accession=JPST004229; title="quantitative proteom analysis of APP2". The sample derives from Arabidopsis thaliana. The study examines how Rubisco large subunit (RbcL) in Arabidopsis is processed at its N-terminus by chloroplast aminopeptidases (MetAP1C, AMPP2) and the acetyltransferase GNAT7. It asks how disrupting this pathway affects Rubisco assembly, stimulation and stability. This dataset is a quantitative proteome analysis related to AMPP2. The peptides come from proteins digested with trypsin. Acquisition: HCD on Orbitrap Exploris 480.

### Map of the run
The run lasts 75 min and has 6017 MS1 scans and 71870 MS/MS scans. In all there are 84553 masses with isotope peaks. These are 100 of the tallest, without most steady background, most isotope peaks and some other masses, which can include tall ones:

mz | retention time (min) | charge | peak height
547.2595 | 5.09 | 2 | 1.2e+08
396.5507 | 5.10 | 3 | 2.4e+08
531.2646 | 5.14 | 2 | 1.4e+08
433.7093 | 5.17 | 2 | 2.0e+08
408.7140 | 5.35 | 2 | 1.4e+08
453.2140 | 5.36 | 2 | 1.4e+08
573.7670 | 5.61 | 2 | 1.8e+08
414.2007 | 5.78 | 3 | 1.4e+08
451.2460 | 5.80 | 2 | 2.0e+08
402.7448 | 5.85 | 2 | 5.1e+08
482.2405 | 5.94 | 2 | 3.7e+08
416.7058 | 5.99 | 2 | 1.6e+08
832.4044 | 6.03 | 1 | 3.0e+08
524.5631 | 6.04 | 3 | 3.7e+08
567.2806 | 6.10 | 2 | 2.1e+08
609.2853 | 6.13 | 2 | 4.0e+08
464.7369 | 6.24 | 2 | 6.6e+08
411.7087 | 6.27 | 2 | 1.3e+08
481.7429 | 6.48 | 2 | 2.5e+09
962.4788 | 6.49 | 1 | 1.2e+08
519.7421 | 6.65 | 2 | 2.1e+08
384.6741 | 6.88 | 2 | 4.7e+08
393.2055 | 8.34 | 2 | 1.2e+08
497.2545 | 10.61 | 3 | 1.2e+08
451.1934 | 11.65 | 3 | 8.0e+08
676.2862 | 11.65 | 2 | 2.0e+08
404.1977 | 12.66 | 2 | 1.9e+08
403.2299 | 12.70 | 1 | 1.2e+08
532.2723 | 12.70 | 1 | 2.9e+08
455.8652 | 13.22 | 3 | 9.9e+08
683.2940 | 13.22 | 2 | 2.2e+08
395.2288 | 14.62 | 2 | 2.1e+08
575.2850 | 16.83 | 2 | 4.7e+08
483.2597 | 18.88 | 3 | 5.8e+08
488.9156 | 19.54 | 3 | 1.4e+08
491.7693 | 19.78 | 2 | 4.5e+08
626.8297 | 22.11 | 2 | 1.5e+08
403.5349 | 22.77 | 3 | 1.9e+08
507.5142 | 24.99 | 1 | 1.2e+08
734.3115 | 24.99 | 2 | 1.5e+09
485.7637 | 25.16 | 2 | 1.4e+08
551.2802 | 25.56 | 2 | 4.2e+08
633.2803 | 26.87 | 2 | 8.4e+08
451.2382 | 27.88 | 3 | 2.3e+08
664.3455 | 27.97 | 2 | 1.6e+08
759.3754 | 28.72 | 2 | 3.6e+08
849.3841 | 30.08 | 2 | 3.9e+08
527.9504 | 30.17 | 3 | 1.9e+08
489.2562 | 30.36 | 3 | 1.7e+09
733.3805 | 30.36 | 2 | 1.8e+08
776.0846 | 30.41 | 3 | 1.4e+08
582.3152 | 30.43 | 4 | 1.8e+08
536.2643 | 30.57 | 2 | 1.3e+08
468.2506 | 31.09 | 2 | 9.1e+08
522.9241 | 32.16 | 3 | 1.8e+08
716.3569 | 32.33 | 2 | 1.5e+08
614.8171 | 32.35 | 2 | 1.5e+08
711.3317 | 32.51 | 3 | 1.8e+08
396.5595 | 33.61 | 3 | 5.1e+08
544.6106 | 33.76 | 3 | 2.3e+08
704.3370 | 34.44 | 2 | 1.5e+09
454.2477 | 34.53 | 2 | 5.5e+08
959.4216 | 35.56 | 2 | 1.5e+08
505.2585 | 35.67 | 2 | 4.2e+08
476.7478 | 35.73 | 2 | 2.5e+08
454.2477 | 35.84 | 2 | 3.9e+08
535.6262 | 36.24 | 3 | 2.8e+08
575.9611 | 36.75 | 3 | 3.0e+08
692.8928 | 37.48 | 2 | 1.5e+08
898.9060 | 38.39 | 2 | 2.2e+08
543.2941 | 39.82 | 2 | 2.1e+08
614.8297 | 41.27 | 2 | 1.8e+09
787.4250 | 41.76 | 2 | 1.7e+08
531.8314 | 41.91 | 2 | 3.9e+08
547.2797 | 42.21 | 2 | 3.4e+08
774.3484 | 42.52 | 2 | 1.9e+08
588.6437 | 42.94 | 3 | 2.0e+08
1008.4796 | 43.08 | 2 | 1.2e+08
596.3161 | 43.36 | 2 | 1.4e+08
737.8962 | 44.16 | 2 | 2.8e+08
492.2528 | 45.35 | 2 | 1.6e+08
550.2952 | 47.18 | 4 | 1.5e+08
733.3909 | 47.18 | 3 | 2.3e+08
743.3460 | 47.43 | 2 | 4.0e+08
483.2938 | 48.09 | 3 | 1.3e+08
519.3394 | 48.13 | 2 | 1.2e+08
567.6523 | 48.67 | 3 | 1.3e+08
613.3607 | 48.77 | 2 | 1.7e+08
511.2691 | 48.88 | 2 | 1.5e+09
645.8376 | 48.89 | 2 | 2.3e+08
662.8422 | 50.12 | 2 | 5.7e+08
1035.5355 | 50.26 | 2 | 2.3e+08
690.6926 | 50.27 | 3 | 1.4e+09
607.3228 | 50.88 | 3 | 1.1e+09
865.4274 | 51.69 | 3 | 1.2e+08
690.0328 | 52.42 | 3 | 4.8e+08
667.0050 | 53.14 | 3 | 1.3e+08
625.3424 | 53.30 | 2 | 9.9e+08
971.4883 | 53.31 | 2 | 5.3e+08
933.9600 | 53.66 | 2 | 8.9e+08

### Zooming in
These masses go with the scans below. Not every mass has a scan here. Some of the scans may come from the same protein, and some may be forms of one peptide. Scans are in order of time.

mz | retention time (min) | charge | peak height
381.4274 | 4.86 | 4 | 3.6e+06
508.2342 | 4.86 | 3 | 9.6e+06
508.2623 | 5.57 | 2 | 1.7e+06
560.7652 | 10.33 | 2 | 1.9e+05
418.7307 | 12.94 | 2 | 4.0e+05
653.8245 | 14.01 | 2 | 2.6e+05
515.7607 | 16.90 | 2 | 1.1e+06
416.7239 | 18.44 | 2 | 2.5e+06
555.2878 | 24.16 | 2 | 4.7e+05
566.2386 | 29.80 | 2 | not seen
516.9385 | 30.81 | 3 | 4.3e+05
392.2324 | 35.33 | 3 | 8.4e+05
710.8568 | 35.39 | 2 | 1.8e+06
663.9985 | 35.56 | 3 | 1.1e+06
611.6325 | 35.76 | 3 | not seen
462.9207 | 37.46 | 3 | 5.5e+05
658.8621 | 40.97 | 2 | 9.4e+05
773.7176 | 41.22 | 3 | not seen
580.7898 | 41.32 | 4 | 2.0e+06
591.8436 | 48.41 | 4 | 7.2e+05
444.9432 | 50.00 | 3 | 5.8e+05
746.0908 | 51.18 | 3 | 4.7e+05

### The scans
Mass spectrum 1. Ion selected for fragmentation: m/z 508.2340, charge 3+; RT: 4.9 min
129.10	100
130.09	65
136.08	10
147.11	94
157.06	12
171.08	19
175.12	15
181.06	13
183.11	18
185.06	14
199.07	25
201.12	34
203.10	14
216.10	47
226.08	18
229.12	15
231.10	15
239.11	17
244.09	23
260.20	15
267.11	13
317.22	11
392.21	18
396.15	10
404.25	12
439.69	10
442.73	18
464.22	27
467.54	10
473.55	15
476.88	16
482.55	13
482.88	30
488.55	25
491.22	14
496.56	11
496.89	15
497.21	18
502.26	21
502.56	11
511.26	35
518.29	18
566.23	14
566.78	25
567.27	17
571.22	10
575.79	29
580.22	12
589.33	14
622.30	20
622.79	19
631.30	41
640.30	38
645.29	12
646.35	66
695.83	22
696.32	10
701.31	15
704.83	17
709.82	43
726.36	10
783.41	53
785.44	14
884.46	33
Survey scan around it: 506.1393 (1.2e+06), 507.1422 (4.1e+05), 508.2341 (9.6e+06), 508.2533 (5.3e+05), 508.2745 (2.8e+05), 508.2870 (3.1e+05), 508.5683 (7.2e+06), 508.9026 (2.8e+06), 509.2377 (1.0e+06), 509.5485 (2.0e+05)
Call: NEEEHTHGANSGLK
Certainty: very strong, 99%
Ion assignments: 129.10 y1-H2O, 130.09 y1-NH3, 147.11 y1, 216.10 a2, 226.08 b2-H2O, 239.11 internal HT, 244.09 b2, 260.20 y2, 267.11 internal EH, 317.22 y3, 392.21 y8 2+, 396.15 internal EEH, 404.25 y4, 442.73 y9 2+, 502.26 y10-H2O 2+, 502.56 prec-NH3 3+, 511.26 y10 2+, 566.78 y11-H2O 2+, 567.27 y11-NH3 2+, 575.79 y11 2+, 589.33 y6, 631.30 y12-H2O 2+, 640.30 y12 2+, 646.35 y7, 695.83 y13-H2O 2+, 696.32 y13-NH3 2+, 704.83 y13 2+, 783.41 y8, 884.46 y9

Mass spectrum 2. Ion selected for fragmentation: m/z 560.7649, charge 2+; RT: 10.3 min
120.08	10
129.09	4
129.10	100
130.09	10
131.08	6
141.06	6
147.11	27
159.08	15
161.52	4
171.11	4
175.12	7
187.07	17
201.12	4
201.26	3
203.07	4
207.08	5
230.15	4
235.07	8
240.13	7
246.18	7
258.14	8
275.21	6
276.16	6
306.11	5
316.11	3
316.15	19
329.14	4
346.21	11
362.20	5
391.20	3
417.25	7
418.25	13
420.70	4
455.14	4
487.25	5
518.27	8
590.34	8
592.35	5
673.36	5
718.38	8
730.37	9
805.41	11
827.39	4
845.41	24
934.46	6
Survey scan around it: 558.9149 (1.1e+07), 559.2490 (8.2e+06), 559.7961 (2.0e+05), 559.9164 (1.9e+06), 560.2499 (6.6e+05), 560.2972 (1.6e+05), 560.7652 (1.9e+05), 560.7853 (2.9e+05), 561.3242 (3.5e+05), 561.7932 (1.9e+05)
Call: GEESSLQNTR
Certainty: very strong, 99%
Ion assignments: 159.08 a2, 175.12 y1, 187.07 b2, 276.16 y2, 518.27 y4, 718.38 y6, 805.41 y7, 934.46 y8

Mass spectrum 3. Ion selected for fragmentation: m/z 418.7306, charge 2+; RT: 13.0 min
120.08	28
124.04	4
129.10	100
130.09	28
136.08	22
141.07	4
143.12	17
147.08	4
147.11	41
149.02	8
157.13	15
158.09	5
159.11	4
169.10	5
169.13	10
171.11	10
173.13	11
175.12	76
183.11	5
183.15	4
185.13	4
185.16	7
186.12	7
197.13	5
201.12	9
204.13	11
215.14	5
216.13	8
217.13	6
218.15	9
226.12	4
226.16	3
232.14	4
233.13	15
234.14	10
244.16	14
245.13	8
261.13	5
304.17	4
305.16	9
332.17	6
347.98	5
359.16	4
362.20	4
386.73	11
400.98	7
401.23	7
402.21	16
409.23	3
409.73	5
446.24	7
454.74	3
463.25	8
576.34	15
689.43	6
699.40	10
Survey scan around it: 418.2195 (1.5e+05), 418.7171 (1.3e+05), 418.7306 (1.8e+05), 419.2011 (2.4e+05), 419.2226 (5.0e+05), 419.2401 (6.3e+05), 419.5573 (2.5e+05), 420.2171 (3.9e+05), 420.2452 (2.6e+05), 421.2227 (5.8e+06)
Call: M[Oxidation]ILTSGAK
Certainty: very strong, 99%
Ion assignments: 129.10 y1-H2O, 130.09 y1-NH3, 147.11 y1, 197.13 b2-CH4SO, 201.12 y2-NH3, 218.15 y2, 233.13 a2, 261.13 b2, 362.20 y4, 386.73 prec-CH4SO 2+, 463.25 y5, 576.34 y6, 689.43 y7

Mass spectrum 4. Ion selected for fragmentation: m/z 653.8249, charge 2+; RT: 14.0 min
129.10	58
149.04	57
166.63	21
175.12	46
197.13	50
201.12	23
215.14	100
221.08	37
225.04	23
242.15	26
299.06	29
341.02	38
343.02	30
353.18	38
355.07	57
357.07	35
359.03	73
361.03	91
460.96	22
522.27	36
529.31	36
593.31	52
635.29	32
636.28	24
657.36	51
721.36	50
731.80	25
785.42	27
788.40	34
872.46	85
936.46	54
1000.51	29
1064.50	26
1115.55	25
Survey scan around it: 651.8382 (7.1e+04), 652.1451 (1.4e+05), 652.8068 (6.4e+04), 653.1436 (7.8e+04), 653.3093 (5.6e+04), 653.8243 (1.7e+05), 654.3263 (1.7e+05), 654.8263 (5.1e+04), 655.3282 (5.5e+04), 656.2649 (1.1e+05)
Call: EIQSQQATVM[Oxidation]R
Certainty: very strong, 99%
Ion assignments: 175.12 y1, 215.14 a2, 353.18 b3-H2O, 522.27 y4, 529.31 y5-CH4SO, 593.31 y5, 657.36 y6-CH4SO, 721.36 y6, 785.42 y7-CH4SO, 872.46 y8-CH4SO, 936.46 y8, 1000.51 y9-CH4SO

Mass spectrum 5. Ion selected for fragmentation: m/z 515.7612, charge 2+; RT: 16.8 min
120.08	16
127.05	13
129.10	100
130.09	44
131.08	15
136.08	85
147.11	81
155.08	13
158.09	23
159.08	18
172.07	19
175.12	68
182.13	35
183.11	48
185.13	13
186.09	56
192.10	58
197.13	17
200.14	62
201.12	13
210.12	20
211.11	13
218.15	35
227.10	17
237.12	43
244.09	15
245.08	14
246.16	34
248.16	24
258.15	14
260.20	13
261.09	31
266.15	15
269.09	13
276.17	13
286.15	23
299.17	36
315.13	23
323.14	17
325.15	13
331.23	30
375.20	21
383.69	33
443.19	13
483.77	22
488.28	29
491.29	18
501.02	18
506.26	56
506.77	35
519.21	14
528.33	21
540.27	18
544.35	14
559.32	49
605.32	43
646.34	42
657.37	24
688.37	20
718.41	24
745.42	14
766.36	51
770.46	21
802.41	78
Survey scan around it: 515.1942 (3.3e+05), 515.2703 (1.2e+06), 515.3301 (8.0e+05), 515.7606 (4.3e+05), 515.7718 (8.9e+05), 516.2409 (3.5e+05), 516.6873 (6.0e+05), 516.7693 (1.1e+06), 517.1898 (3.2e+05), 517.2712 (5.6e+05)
Call: GNNVEEQLK
Certainty: strong, 90%
Ion assignments: 129.10 y1-H2O, 130.09 y1-NH3, 147.11 y1, 172.07 b2, 260.20 y2, 269.09 b3-NH3, 646.34 y5, 745.42 y6

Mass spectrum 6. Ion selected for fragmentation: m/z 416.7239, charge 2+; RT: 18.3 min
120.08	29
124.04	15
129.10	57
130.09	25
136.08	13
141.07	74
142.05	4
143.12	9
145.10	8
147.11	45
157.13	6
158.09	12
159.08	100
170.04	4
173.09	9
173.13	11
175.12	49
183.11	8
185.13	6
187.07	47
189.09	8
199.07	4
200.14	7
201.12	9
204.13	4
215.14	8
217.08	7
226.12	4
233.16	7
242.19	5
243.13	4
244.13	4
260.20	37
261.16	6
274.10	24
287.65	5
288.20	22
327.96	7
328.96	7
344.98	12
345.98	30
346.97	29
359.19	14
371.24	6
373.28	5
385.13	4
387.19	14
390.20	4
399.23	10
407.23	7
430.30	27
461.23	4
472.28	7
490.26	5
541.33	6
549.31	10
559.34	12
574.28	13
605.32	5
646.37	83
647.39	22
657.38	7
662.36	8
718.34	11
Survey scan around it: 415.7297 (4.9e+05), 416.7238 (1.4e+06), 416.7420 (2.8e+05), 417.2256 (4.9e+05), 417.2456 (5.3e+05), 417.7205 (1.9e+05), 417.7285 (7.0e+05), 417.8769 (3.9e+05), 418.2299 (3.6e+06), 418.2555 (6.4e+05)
Call: GESEGLLK
Certainty: very strong, 99%
Ion assignments: 129.10 y1-H2O, 130.09 y1-NH3, 147.11 y1, 159.08 a2, 187.07 b2, 242.19 y2-H2O, 260.20 y2, 274.10 b3, 373.28 y3, 385.13 b4-H2O, 387.19 internal SEGL, 430.30 y4, 541.33 y5-H2O, 559.34 y5, 646.37 y6

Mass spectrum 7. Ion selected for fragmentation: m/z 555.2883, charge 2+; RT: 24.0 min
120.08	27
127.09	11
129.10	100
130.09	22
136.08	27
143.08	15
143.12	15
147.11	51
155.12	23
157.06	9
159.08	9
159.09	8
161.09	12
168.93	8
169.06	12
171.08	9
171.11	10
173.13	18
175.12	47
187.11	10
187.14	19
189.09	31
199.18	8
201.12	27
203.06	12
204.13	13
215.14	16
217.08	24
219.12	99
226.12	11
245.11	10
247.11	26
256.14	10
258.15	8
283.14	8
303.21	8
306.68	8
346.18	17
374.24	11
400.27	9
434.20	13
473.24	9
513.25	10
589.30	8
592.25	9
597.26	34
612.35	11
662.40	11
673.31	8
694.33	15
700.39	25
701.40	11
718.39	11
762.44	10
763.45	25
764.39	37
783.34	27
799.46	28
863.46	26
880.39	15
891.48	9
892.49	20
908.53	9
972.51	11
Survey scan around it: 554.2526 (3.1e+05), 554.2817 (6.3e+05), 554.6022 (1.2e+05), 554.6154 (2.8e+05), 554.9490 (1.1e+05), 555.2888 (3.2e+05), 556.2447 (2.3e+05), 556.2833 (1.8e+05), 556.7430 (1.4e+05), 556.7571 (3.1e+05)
Call: M[Oxidation]VVGSM[Oxidation]VGGIK
Certainty: strong, 90%
Ion assignments: 129.10 y1-H2O, 130.09 y1-NH3, 147.11 y1, 219.12 a2, 247.11 b2, 346.18 b3, 374.24 y4, 764.39 y8, 799.46 y9-CH4SO, 863.46 y9

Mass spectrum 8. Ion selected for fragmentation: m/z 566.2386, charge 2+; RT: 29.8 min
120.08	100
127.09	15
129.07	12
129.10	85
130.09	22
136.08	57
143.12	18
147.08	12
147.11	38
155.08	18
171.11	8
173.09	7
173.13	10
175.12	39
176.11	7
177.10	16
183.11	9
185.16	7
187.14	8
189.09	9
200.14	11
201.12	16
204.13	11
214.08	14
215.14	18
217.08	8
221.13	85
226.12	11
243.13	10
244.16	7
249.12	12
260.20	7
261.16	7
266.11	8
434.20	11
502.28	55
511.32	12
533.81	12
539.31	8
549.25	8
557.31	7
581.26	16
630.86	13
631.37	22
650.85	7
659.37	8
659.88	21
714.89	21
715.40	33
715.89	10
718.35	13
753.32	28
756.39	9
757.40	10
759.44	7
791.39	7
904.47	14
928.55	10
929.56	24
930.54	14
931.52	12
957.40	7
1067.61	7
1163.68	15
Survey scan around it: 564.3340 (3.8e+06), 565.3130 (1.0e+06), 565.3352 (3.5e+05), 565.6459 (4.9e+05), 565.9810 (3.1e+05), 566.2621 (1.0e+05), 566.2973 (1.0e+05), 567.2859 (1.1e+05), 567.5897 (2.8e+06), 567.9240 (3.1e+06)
Call: SSGFGDFGSDR
Certainty: very strong, 99%
Ion assignments: 120.08 immonium F, 147.08 a2, 175.12 y1, 214.08 b3-H2O, 434.20 y4, 581.26 y5, 753.32 y7, 957.40 y9

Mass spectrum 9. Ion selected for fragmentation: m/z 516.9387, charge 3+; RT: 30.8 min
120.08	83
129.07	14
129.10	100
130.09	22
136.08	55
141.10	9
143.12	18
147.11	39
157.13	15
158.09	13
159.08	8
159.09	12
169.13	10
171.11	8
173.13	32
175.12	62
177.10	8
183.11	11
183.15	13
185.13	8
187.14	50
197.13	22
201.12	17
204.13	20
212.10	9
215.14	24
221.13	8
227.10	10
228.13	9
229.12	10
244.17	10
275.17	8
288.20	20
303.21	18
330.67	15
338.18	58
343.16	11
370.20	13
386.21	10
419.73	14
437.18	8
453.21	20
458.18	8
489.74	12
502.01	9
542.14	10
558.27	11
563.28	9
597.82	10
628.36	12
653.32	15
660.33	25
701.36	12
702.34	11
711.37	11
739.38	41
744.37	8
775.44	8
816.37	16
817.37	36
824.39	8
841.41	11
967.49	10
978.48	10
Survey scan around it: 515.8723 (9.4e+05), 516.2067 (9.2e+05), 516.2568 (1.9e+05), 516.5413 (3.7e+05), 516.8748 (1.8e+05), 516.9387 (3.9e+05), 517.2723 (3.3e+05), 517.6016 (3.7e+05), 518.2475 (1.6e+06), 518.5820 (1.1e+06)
Call: KLSELGFNPNSSAGK
Certainty: very strong, 99%
Ion assignments: 120.08 immonium F, 129.10 y1-H2O, 130.09 y1-NH3, 147.11 y1, 204.13 y2, 275.17 y3, 330.67 y7 2+, 489.74 y10 2+, 563.28 y6, 628.36 b6, 660.33 y7, 702.34 y14-NH3 2+, 775.44 b7, 978.48 y10

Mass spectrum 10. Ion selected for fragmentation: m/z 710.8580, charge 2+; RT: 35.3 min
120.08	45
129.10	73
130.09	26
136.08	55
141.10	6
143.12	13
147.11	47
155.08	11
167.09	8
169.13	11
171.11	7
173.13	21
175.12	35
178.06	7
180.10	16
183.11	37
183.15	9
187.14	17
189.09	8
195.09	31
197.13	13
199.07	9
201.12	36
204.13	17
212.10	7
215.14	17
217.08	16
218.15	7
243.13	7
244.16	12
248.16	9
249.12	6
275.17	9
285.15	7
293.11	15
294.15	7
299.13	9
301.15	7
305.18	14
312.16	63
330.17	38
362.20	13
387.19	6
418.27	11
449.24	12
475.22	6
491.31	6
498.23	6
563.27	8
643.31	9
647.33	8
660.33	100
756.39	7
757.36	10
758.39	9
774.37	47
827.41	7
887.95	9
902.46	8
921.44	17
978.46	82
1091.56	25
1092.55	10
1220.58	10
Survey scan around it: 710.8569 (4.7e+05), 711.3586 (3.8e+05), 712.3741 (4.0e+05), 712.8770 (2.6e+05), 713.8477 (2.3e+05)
Against scan 9, the neutral mass is about 128.09 Da lighter. Recurring here: that scan's y1, y2, y3, y6, y7 and y10. Shifted by that mass: that scan's b7 to 647.33 (b6 here).
Call: LSELGFNPNSSAGK
Certainty: very strong, 99%
Ion assignments: 120.08 immonium F, 129.10 y1-H2O, 130.09 y1-NH3, 143.12 internal LG-CO, 147.11 y1, 171.11 internal LG, 173.13 a2, 183.11 b2-H2O, 189.09 internal SE-CO, 199.07 internal SE-H2O, 201.12 b2, 204.13 y2, 212.10 internal NP, 215.14 internal EL-CO, 217.08 internal SE, 243.13 internal EL, 275.17 y3, 299.13 internal PNS, 312.16 b3-H2O, 330.17 b3, 362.20 y4, 449.24 y5, 563.27 y6, 643.31 y7-NH3, 647.33 b6, 660.33 y7, 774.37 y8, 921.44 y9, 978.46 y10, 1091.56 y11, 1220.58 y12

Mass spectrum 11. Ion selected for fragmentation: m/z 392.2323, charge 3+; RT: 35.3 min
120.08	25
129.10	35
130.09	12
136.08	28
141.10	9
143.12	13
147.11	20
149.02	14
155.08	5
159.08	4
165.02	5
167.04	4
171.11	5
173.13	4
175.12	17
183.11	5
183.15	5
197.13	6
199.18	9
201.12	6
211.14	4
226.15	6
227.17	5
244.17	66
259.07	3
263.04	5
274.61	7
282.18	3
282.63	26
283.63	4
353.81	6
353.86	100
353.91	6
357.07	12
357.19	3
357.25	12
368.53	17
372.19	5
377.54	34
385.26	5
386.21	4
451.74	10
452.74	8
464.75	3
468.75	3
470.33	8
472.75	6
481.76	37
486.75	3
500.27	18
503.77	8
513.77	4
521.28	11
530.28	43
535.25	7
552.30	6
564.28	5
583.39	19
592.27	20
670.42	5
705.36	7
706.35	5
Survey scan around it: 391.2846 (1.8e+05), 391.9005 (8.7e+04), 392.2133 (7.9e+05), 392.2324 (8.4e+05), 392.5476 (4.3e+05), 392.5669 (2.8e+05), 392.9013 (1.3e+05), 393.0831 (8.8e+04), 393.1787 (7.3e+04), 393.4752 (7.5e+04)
Call: KEGGYGLIIPK
Certainty: very strong, 99%
Ion assignments: 129.10 y1-H2O, 130.09 y1-NH3, 136.08 immonium Y, 147.11 y1, 226.15 y2-H2O, 244.17 y2, 357.25 y3, 372.19 b4, 470.33 y4, 535.25 b5, 592.27 b6, 705.36 b7

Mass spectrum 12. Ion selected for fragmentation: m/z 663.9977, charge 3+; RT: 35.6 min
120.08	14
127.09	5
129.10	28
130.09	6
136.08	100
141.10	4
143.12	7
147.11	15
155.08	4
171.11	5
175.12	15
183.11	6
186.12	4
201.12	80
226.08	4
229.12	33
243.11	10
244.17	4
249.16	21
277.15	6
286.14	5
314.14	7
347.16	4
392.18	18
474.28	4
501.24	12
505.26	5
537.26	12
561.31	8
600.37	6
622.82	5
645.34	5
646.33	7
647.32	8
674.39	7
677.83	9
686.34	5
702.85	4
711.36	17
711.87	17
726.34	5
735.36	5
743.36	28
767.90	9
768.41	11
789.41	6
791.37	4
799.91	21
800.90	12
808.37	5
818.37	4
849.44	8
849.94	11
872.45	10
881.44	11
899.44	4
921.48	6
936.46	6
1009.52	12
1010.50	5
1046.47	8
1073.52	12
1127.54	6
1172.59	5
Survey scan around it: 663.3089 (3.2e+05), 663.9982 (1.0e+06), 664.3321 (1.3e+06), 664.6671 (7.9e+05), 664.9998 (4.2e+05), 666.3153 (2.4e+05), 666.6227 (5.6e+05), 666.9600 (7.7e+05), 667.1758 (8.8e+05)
Call: DLYINQAVHM[Oxidation]DISGNRK
Certainty: very strong, 99%
Ion assignments: 129.10 y1-H2O, 130.09 y1-NH3, 136.08 immonium Y, 143.12 internal AV-CO, 147.11 y1, 171.11 internal AV, 201.12 a2, 229.12 b2, 243.11 internal NQ, 249.16 internal LY-CO, 277.15 internal LY, 314.14 internal NQA, 392.18 b3, 474.28 y4, 505.26 b4, 537.26 y9 2+, 561.31 y5, 674.39 y6, 677.83 y12-NH3 2+, 686.34 y12 2+, 711.36 y13-CH4SO 2+, 711.87 y13-CH4SO 2+ iso1, 743.36 y13 2+, 767.90 y14-CH4SO 2+, 768.41 y14-CH4SO 2+ iso1, 789.41 y7, 799.91 y14 2+, 849.44 y15-CH4SO 2+, 849.94 y15-CH4SO 2+ iso1, 872.45 y15-H2O 2+, 881.44 y15 2+, 936.46 y8, 1009.52 y9-CH4SO, 1073.52 y9, 1172.59 y10

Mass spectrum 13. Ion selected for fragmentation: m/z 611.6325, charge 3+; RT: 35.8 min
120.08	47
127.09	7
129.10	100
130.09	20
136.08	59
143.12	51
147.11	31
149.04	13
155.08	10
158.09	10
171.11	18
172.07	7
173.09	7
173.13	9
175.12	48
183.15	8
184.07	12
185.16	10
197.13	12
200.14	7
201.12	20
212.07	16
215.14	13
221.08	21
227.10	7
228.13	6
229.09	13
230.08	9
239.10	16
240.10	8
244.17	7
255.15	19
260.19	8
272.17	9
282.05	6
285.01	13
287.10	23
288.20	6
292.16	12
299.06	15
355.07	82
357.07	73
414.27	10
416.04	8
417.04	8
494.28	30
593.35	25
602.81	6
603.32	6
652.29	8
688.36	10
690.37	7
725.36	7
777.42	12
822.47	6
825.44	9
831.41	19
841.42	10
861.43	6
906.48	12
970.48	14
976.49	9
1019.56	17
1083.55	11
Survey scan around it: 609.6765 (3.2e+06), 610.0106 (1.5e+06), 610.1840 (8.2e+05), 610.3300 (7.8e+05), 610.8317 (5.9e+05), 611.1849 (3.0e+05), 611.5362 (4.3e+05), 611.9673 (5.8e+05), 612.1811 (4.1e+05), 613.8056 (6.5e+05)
Call: NNTEYKLETM[Oxidation]VGVYR
Certainty: very strong, 99%
Ion assignments: 136.08 immonium Y, 158.09 y1-NH3, 175.12 y1, 212.07 b2-NH3, 229.09 b2, 494.28 y4, 593.35 y5, 777.42 y7-CH4SO, 841.42 y7, 1019.56 y9-CH4SO, 1083.55 y9

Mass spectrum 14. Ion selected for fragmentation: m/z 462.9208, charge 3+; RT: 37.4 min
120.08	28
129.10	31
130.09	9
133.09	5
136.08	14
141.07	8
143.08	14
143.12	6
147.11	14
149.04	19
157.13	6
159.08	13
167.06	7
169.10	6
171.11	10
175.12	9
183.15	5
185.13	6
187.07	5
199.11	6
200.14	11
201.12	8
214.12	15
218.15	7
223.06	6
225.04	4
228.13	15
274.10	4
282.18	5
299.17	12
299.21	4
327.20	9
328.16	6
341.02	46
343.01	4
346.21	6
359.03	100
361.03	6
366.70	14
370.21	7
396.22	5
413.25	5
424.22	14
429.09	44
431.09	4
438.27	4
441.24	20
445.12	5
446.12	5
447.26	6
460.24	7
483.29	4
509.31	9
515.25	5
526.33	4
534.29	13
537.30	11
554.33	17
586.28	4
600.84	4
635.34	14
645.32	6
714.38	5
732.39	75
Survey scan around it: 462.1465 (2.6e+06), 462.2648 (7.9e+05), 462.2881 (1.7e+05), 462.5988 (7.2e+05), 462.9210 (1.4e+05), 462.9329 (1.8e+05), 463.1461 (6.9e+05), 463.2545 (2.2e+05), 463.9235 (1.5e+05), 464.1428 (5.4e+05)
Relative to scan 6, this peptide measures about 554.31 Da heavier. Shared peaks include that scan's b2, b3 and y1.
Call: GESEGLLKLPTDK
Certainty: strong, 90%
Ion assignments: 129.10 y1-H2O, 130.09 y1-NH3, 147.11 y1, 159.08 a2, 187.07 b2, 274.10 b3, 460.24 y4, 600.84 y11 2+

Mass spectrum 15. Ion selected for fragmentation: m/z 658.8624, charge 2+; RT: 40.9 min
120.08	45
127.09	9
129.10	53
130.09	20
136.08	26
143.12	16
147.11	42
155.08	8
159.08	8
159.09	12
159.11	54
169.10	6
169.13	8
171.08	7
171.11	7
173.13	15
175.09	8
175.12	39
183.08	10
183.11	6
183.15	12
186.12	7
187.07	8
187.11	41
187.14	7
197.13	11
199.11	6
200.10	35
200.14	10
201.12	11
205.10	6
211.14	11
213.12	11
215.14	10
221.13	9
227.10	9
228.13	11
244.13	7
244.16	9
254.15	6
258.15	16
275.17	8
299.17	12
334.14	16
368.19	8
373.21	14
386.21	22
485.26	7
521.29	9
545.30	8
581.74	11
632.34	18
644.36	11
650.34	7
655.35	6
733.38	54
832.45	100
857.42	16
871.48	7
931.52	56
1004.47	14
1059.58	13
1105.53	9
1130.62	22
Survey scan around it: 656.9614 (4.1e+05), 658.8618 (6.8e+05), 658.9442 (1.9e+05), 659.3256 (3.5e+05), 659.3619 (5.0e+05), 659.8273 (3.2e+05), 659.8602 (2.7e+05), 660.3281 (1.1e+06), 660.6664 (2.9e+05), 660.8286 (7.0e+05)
Call: EKQSLVSELQR
Certainty: strong, 95%
Ion assignments: 175.12 y1, 258.15 b2, 368.19 b3-H2O, 386.21 b3, 521.29 y9-H2O 2+, 545.30 y4, 632.34 y5, 931.52 y8, 1059.58 y9

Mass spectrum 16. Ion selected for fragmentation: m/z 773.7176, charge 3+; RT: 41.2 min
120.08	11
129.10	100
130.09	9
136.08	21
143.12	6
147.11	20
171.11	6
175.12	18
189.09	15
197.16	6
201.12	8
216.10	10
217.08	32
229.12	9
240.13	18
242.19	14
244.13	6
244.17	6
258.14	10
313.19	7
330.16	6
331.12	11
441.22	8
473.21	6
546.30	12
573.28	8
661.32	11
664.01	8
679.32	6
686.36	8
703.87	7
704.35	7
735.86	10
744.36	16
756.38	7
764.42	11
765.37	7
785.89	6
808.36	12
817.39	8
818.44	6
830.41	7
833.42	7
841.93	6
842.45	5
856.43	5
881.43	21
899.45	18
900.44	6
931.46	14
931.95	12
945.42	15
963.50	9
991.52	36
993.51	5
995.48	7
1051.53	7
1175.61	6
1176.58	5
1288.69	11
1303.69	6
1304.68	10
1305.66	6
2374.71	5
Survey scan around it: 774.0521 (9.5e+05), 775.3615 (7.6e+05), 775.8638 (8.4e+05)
Call: SELKDLYINQAVHM[Oxidation]DISGNR
Certainty: very strong, 99%
Ion assignments: 136.08 immonium Y, 175.12 y1, 189.09 a2, 217.08 b2, 240.13 internal ISG-H2O, 258.14 internal ISG, 330.16 b3, 473.21 y8 2+, 546.30 y5, 573.28 b5, 661.32 y6, 679.32 y12 2+, 735.86 y13 2+, 744.36 y7-CH4SO, 808.36 y7, 817.39 y14 2+, 899.45 y16-CH4SO 2+, 931.46 y16 2+, 945.42 y8, 995.48 y17 2+, 1051.53 y10-CH4SO

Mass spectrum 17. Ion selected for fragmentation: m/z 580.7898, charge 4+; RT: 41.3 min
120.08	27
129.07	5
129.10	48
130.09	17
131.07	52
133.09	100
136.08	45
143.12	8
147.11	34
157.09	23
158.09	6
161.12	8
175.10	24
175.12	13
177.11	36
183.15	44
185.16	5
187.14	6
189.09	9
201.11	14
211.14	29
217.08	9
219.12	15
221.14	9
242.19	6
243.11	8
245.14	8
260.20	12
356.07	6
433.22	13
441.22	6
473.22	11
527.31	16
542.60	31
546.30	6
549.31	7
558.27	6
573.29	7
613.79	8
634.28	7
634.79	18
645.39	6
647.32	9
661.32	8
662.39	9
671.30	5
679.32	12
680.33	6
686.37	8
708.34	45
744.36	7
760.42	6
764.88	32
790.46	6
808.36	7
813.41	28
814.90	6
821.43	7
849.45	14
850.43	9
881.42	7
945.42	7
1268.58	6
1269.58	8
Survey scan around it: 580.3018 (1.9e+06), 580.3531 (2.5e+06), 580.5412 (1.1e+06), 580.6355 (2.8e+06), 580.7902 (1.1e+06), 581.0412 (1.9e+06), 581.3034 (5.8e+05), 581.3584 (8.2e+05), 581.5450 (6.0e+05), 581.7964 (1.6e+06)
Call: SELKDLYINQAVHM[Oxidation]DISGNR isolated at M+1
Certainty: very strong, 98%
Ion assignments: 136.08 immonium Y, 158.09 y1-NH3, 175.12 y1, 189.09 a2, 217.08 b2, 433.22 y4, 441.22 y8-CH4SO 2+, 473.22 y8 2+, 546.30 y5, 558.27 y10 2+, 573.29 b5, 613.79 y11-NH3 2+, 661.32 y6, 679.32 y12 2+, 686.37 b6, 744.36 y7-CH4SO, 808.36 y7, 881.42 y8-CH4SO, 945.42 y8

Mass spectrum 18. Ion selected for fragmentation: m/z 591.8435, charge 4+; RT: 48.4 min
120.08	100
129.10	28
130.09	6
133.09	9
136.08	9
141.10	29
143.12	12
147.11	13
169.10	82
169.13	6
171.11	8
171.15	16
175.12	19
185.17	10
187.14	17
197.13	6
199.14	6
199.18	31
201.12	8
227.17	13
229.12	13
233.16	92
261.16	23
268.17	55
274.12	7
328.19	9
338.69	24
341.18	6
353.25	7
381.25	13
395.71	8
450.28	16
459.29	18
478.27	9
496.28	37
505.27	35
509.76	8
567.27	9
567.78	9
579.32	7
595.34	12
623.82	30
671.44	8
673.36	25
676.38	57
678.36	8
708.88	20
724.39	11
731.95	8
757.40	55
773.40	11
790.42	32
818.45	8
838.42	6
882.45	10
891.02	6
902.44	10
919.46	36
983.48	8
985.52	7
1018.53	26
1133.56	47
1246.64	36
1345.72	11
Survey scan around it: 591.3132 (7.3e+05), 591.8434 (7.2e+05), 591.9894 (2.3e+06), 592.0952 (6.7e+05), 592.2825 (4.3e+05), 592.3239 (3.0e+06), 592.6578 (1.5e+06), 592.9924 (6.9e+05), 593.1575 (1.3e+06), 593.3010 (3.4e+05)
Call: LIIDEGGGFPDKPVAAIVLPSKK
Certainty: strong, 90%
Ion assignments: 120.08 immonium F, 129.10 y1-H2O, 130.09 y1-NH3, 147.11 y1, 199.18 a2, 227.17 b2, 459.29 y4, 671.44 y6, 731.95 y14 2+, 891.02 y18 2+
Apparently also in the isolation window: IFPAVLDVENPEFKR/3 at m/z 591.99, with 175.12 y1, 261.16 b2, 450.28 y3, 579.32 y4, 676.38 y5, 790.42 y6, 919.46 y7, 1018.53 y8, 1133.56 y9, 1246.64 y10

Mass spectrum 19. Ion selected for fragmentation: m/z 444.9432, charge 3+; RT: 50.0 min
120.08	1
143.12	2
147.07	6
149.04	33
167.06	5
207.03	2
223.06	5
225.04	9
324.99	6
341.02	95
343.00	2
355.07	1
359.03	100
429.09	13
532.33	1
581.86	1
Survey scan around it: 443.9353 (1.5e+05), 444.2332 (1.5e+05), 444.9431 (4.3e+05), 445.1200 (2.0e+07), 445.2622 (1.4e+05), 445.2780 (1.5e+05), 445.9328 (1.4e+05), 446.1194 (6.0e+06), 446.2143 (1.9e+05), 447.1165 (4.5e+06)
Call: AVVIYVPFRLR
Certainty: weak, 60%
Ion assignments: 120.08 immonium F, 143.12 a2, 532.33 y8 2+, 581.86 y9 2+

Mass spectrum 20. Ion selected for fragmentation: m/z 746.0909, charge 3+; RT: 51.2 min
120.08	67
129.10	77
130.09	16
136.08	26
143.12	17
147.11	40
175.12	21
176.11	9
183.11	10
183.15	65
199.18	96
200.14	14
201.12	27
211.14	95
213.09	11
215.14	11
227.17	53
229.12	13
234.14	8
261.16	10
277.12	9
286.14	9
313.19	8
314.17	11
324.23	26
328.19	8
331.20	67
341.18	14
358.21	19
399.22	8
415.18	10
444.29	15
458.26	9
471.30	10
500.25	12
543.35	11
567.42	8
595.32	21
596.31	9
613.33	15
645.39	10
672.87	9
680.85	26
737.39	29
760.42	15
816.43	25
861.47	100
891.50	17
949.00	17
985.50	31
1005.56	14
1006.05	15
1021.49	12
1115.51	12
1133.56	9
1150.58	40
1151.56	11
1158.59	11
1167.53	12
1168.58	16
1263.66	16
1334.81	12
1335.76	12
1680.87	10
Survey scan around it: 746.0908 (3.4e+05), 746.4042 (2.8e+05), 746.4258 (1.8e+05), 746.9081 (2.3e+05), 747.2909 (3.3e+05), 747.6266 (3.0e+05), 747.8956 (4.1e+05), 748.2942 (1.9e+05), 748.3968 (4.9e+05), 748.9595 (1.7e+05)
Against scan 18, this peptide measures about 128.09 Da lighter. The peaks in common include that scan's b2 and y1. Shifted by that mass: scan 18's y4 to 331.20 (y3 here), y6 to 543.35 (y5 here).
Call: LIIDEGGGFPDKPVAAIVLPSK
Certainty: strong, 90%
Ion assignments: 120.08 immonium F, 129.10 y1-H2O, 130.09 y1-NH3, 147.11 y1, 199.18 a2, 227.17 b2, 234.14 y2, 313.19 y3-H2O, 314.17 y3-NH3, 331.20 y3, 341.18 internal PDK, 444.29 y4, 543.35 y5, 737.39 b8-H2O, 891.50 y18 2+, 949.00 y19 2+, 1005.56 y20 2+, 1334.81 y13

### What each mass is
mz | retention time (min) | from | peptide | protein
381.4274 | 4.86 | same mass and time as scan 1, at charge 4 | NEEEHTHGANSGLK | APX3
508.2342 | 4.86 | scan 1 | NEEEHTHGANSGLK | APX3
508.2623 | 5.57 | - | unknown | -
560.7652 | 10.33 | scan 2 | GEESSLQNTR | EXA1
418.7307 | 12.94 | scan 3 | M[Oxidation]ILTSGAK | CAD7
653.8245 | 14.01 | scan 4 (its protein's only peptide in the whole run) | EIQSQQATVM[Oxidation]R | ECA1 (or a close relative) (rests on one peptide)
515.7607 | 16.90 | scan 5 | GNNVEEQLK | RLPH2
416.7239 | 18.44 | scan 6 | GESEGLLK | APX3
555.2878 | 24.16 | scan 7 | M[Oxidation]VVGSM[Oxidation]VGGIK | CAD7
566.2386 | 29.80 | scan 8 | SSGFGDFGSDR | RH53
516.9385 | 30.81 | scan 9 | KLSELGFNPNSSAGK | APX3
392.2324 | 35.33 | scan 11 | KEGGYGLIIPK | Similarity to ribosomal protein 30S subunit (Q9FLV3)
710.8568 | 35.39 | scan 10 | LSELGFNPNSSAGK | APX3
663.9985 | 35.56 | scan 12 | DLYINQAVHM[Oxidation]DISGNRK | RPS7C
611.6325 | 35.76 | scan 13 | NNTEYKLETM[Oxidation]VGVYR | RPS7C
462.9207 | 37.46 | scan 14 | GESEGLLKLPTDK | APX3
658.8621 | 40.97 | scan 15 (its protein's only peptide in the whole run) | EKQSLVSELQR | ATHB-12 (rests on one peptide)
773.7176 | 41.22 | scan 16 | SELKDLYINQAVHM[Oxidation]DISGNR | RPS7C
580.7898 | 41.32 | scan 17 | SELKDLYINQAVHM[Oxidation]DISGNR isolated at M+1 | RPS7C
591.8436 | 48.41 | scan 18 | LIIDEGGGFPDKPVAAIVLPSKK | RLPH2
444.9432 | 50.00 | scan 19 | AVVIYVPFRLR (uncertain) | RPS7C (or a close relative), if the peptide is right
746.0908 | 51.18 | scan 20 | LIIDEGGGFPDKPVAAIVLPSK | RLPH2

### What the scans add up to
- Scans 1, 6, 9, 10 and 14: 5 peptides of L-ascorbate peroxidase 3 (APX3, Q42564). These scans cover residues 60-73, 194-206 and 238-252 of its 287 residues.
- Scans 3 and 7: 2 peptides of Cinnamyl alcohol dehydrogenase 7 (CAD7, Q02971). These scans cover residues 116-123 and 293-303 of its 357 residues.
- Scans 5, 18 and 20: 3 peptides of Tyrosine-protein phosphatase RLPH2 (RLPH2, Q9SR62). These scans cover residues 219-227 and 277-299 of its 309 residues.
- Scans 12, 13, 16 and 17: 3 peptides of Small ribosomal subunit protein eS7x (RPS7C, Q8LD03). These scans cover residues 39-59 and 161-175 of its 190 residues. Scan 19 may belong here too.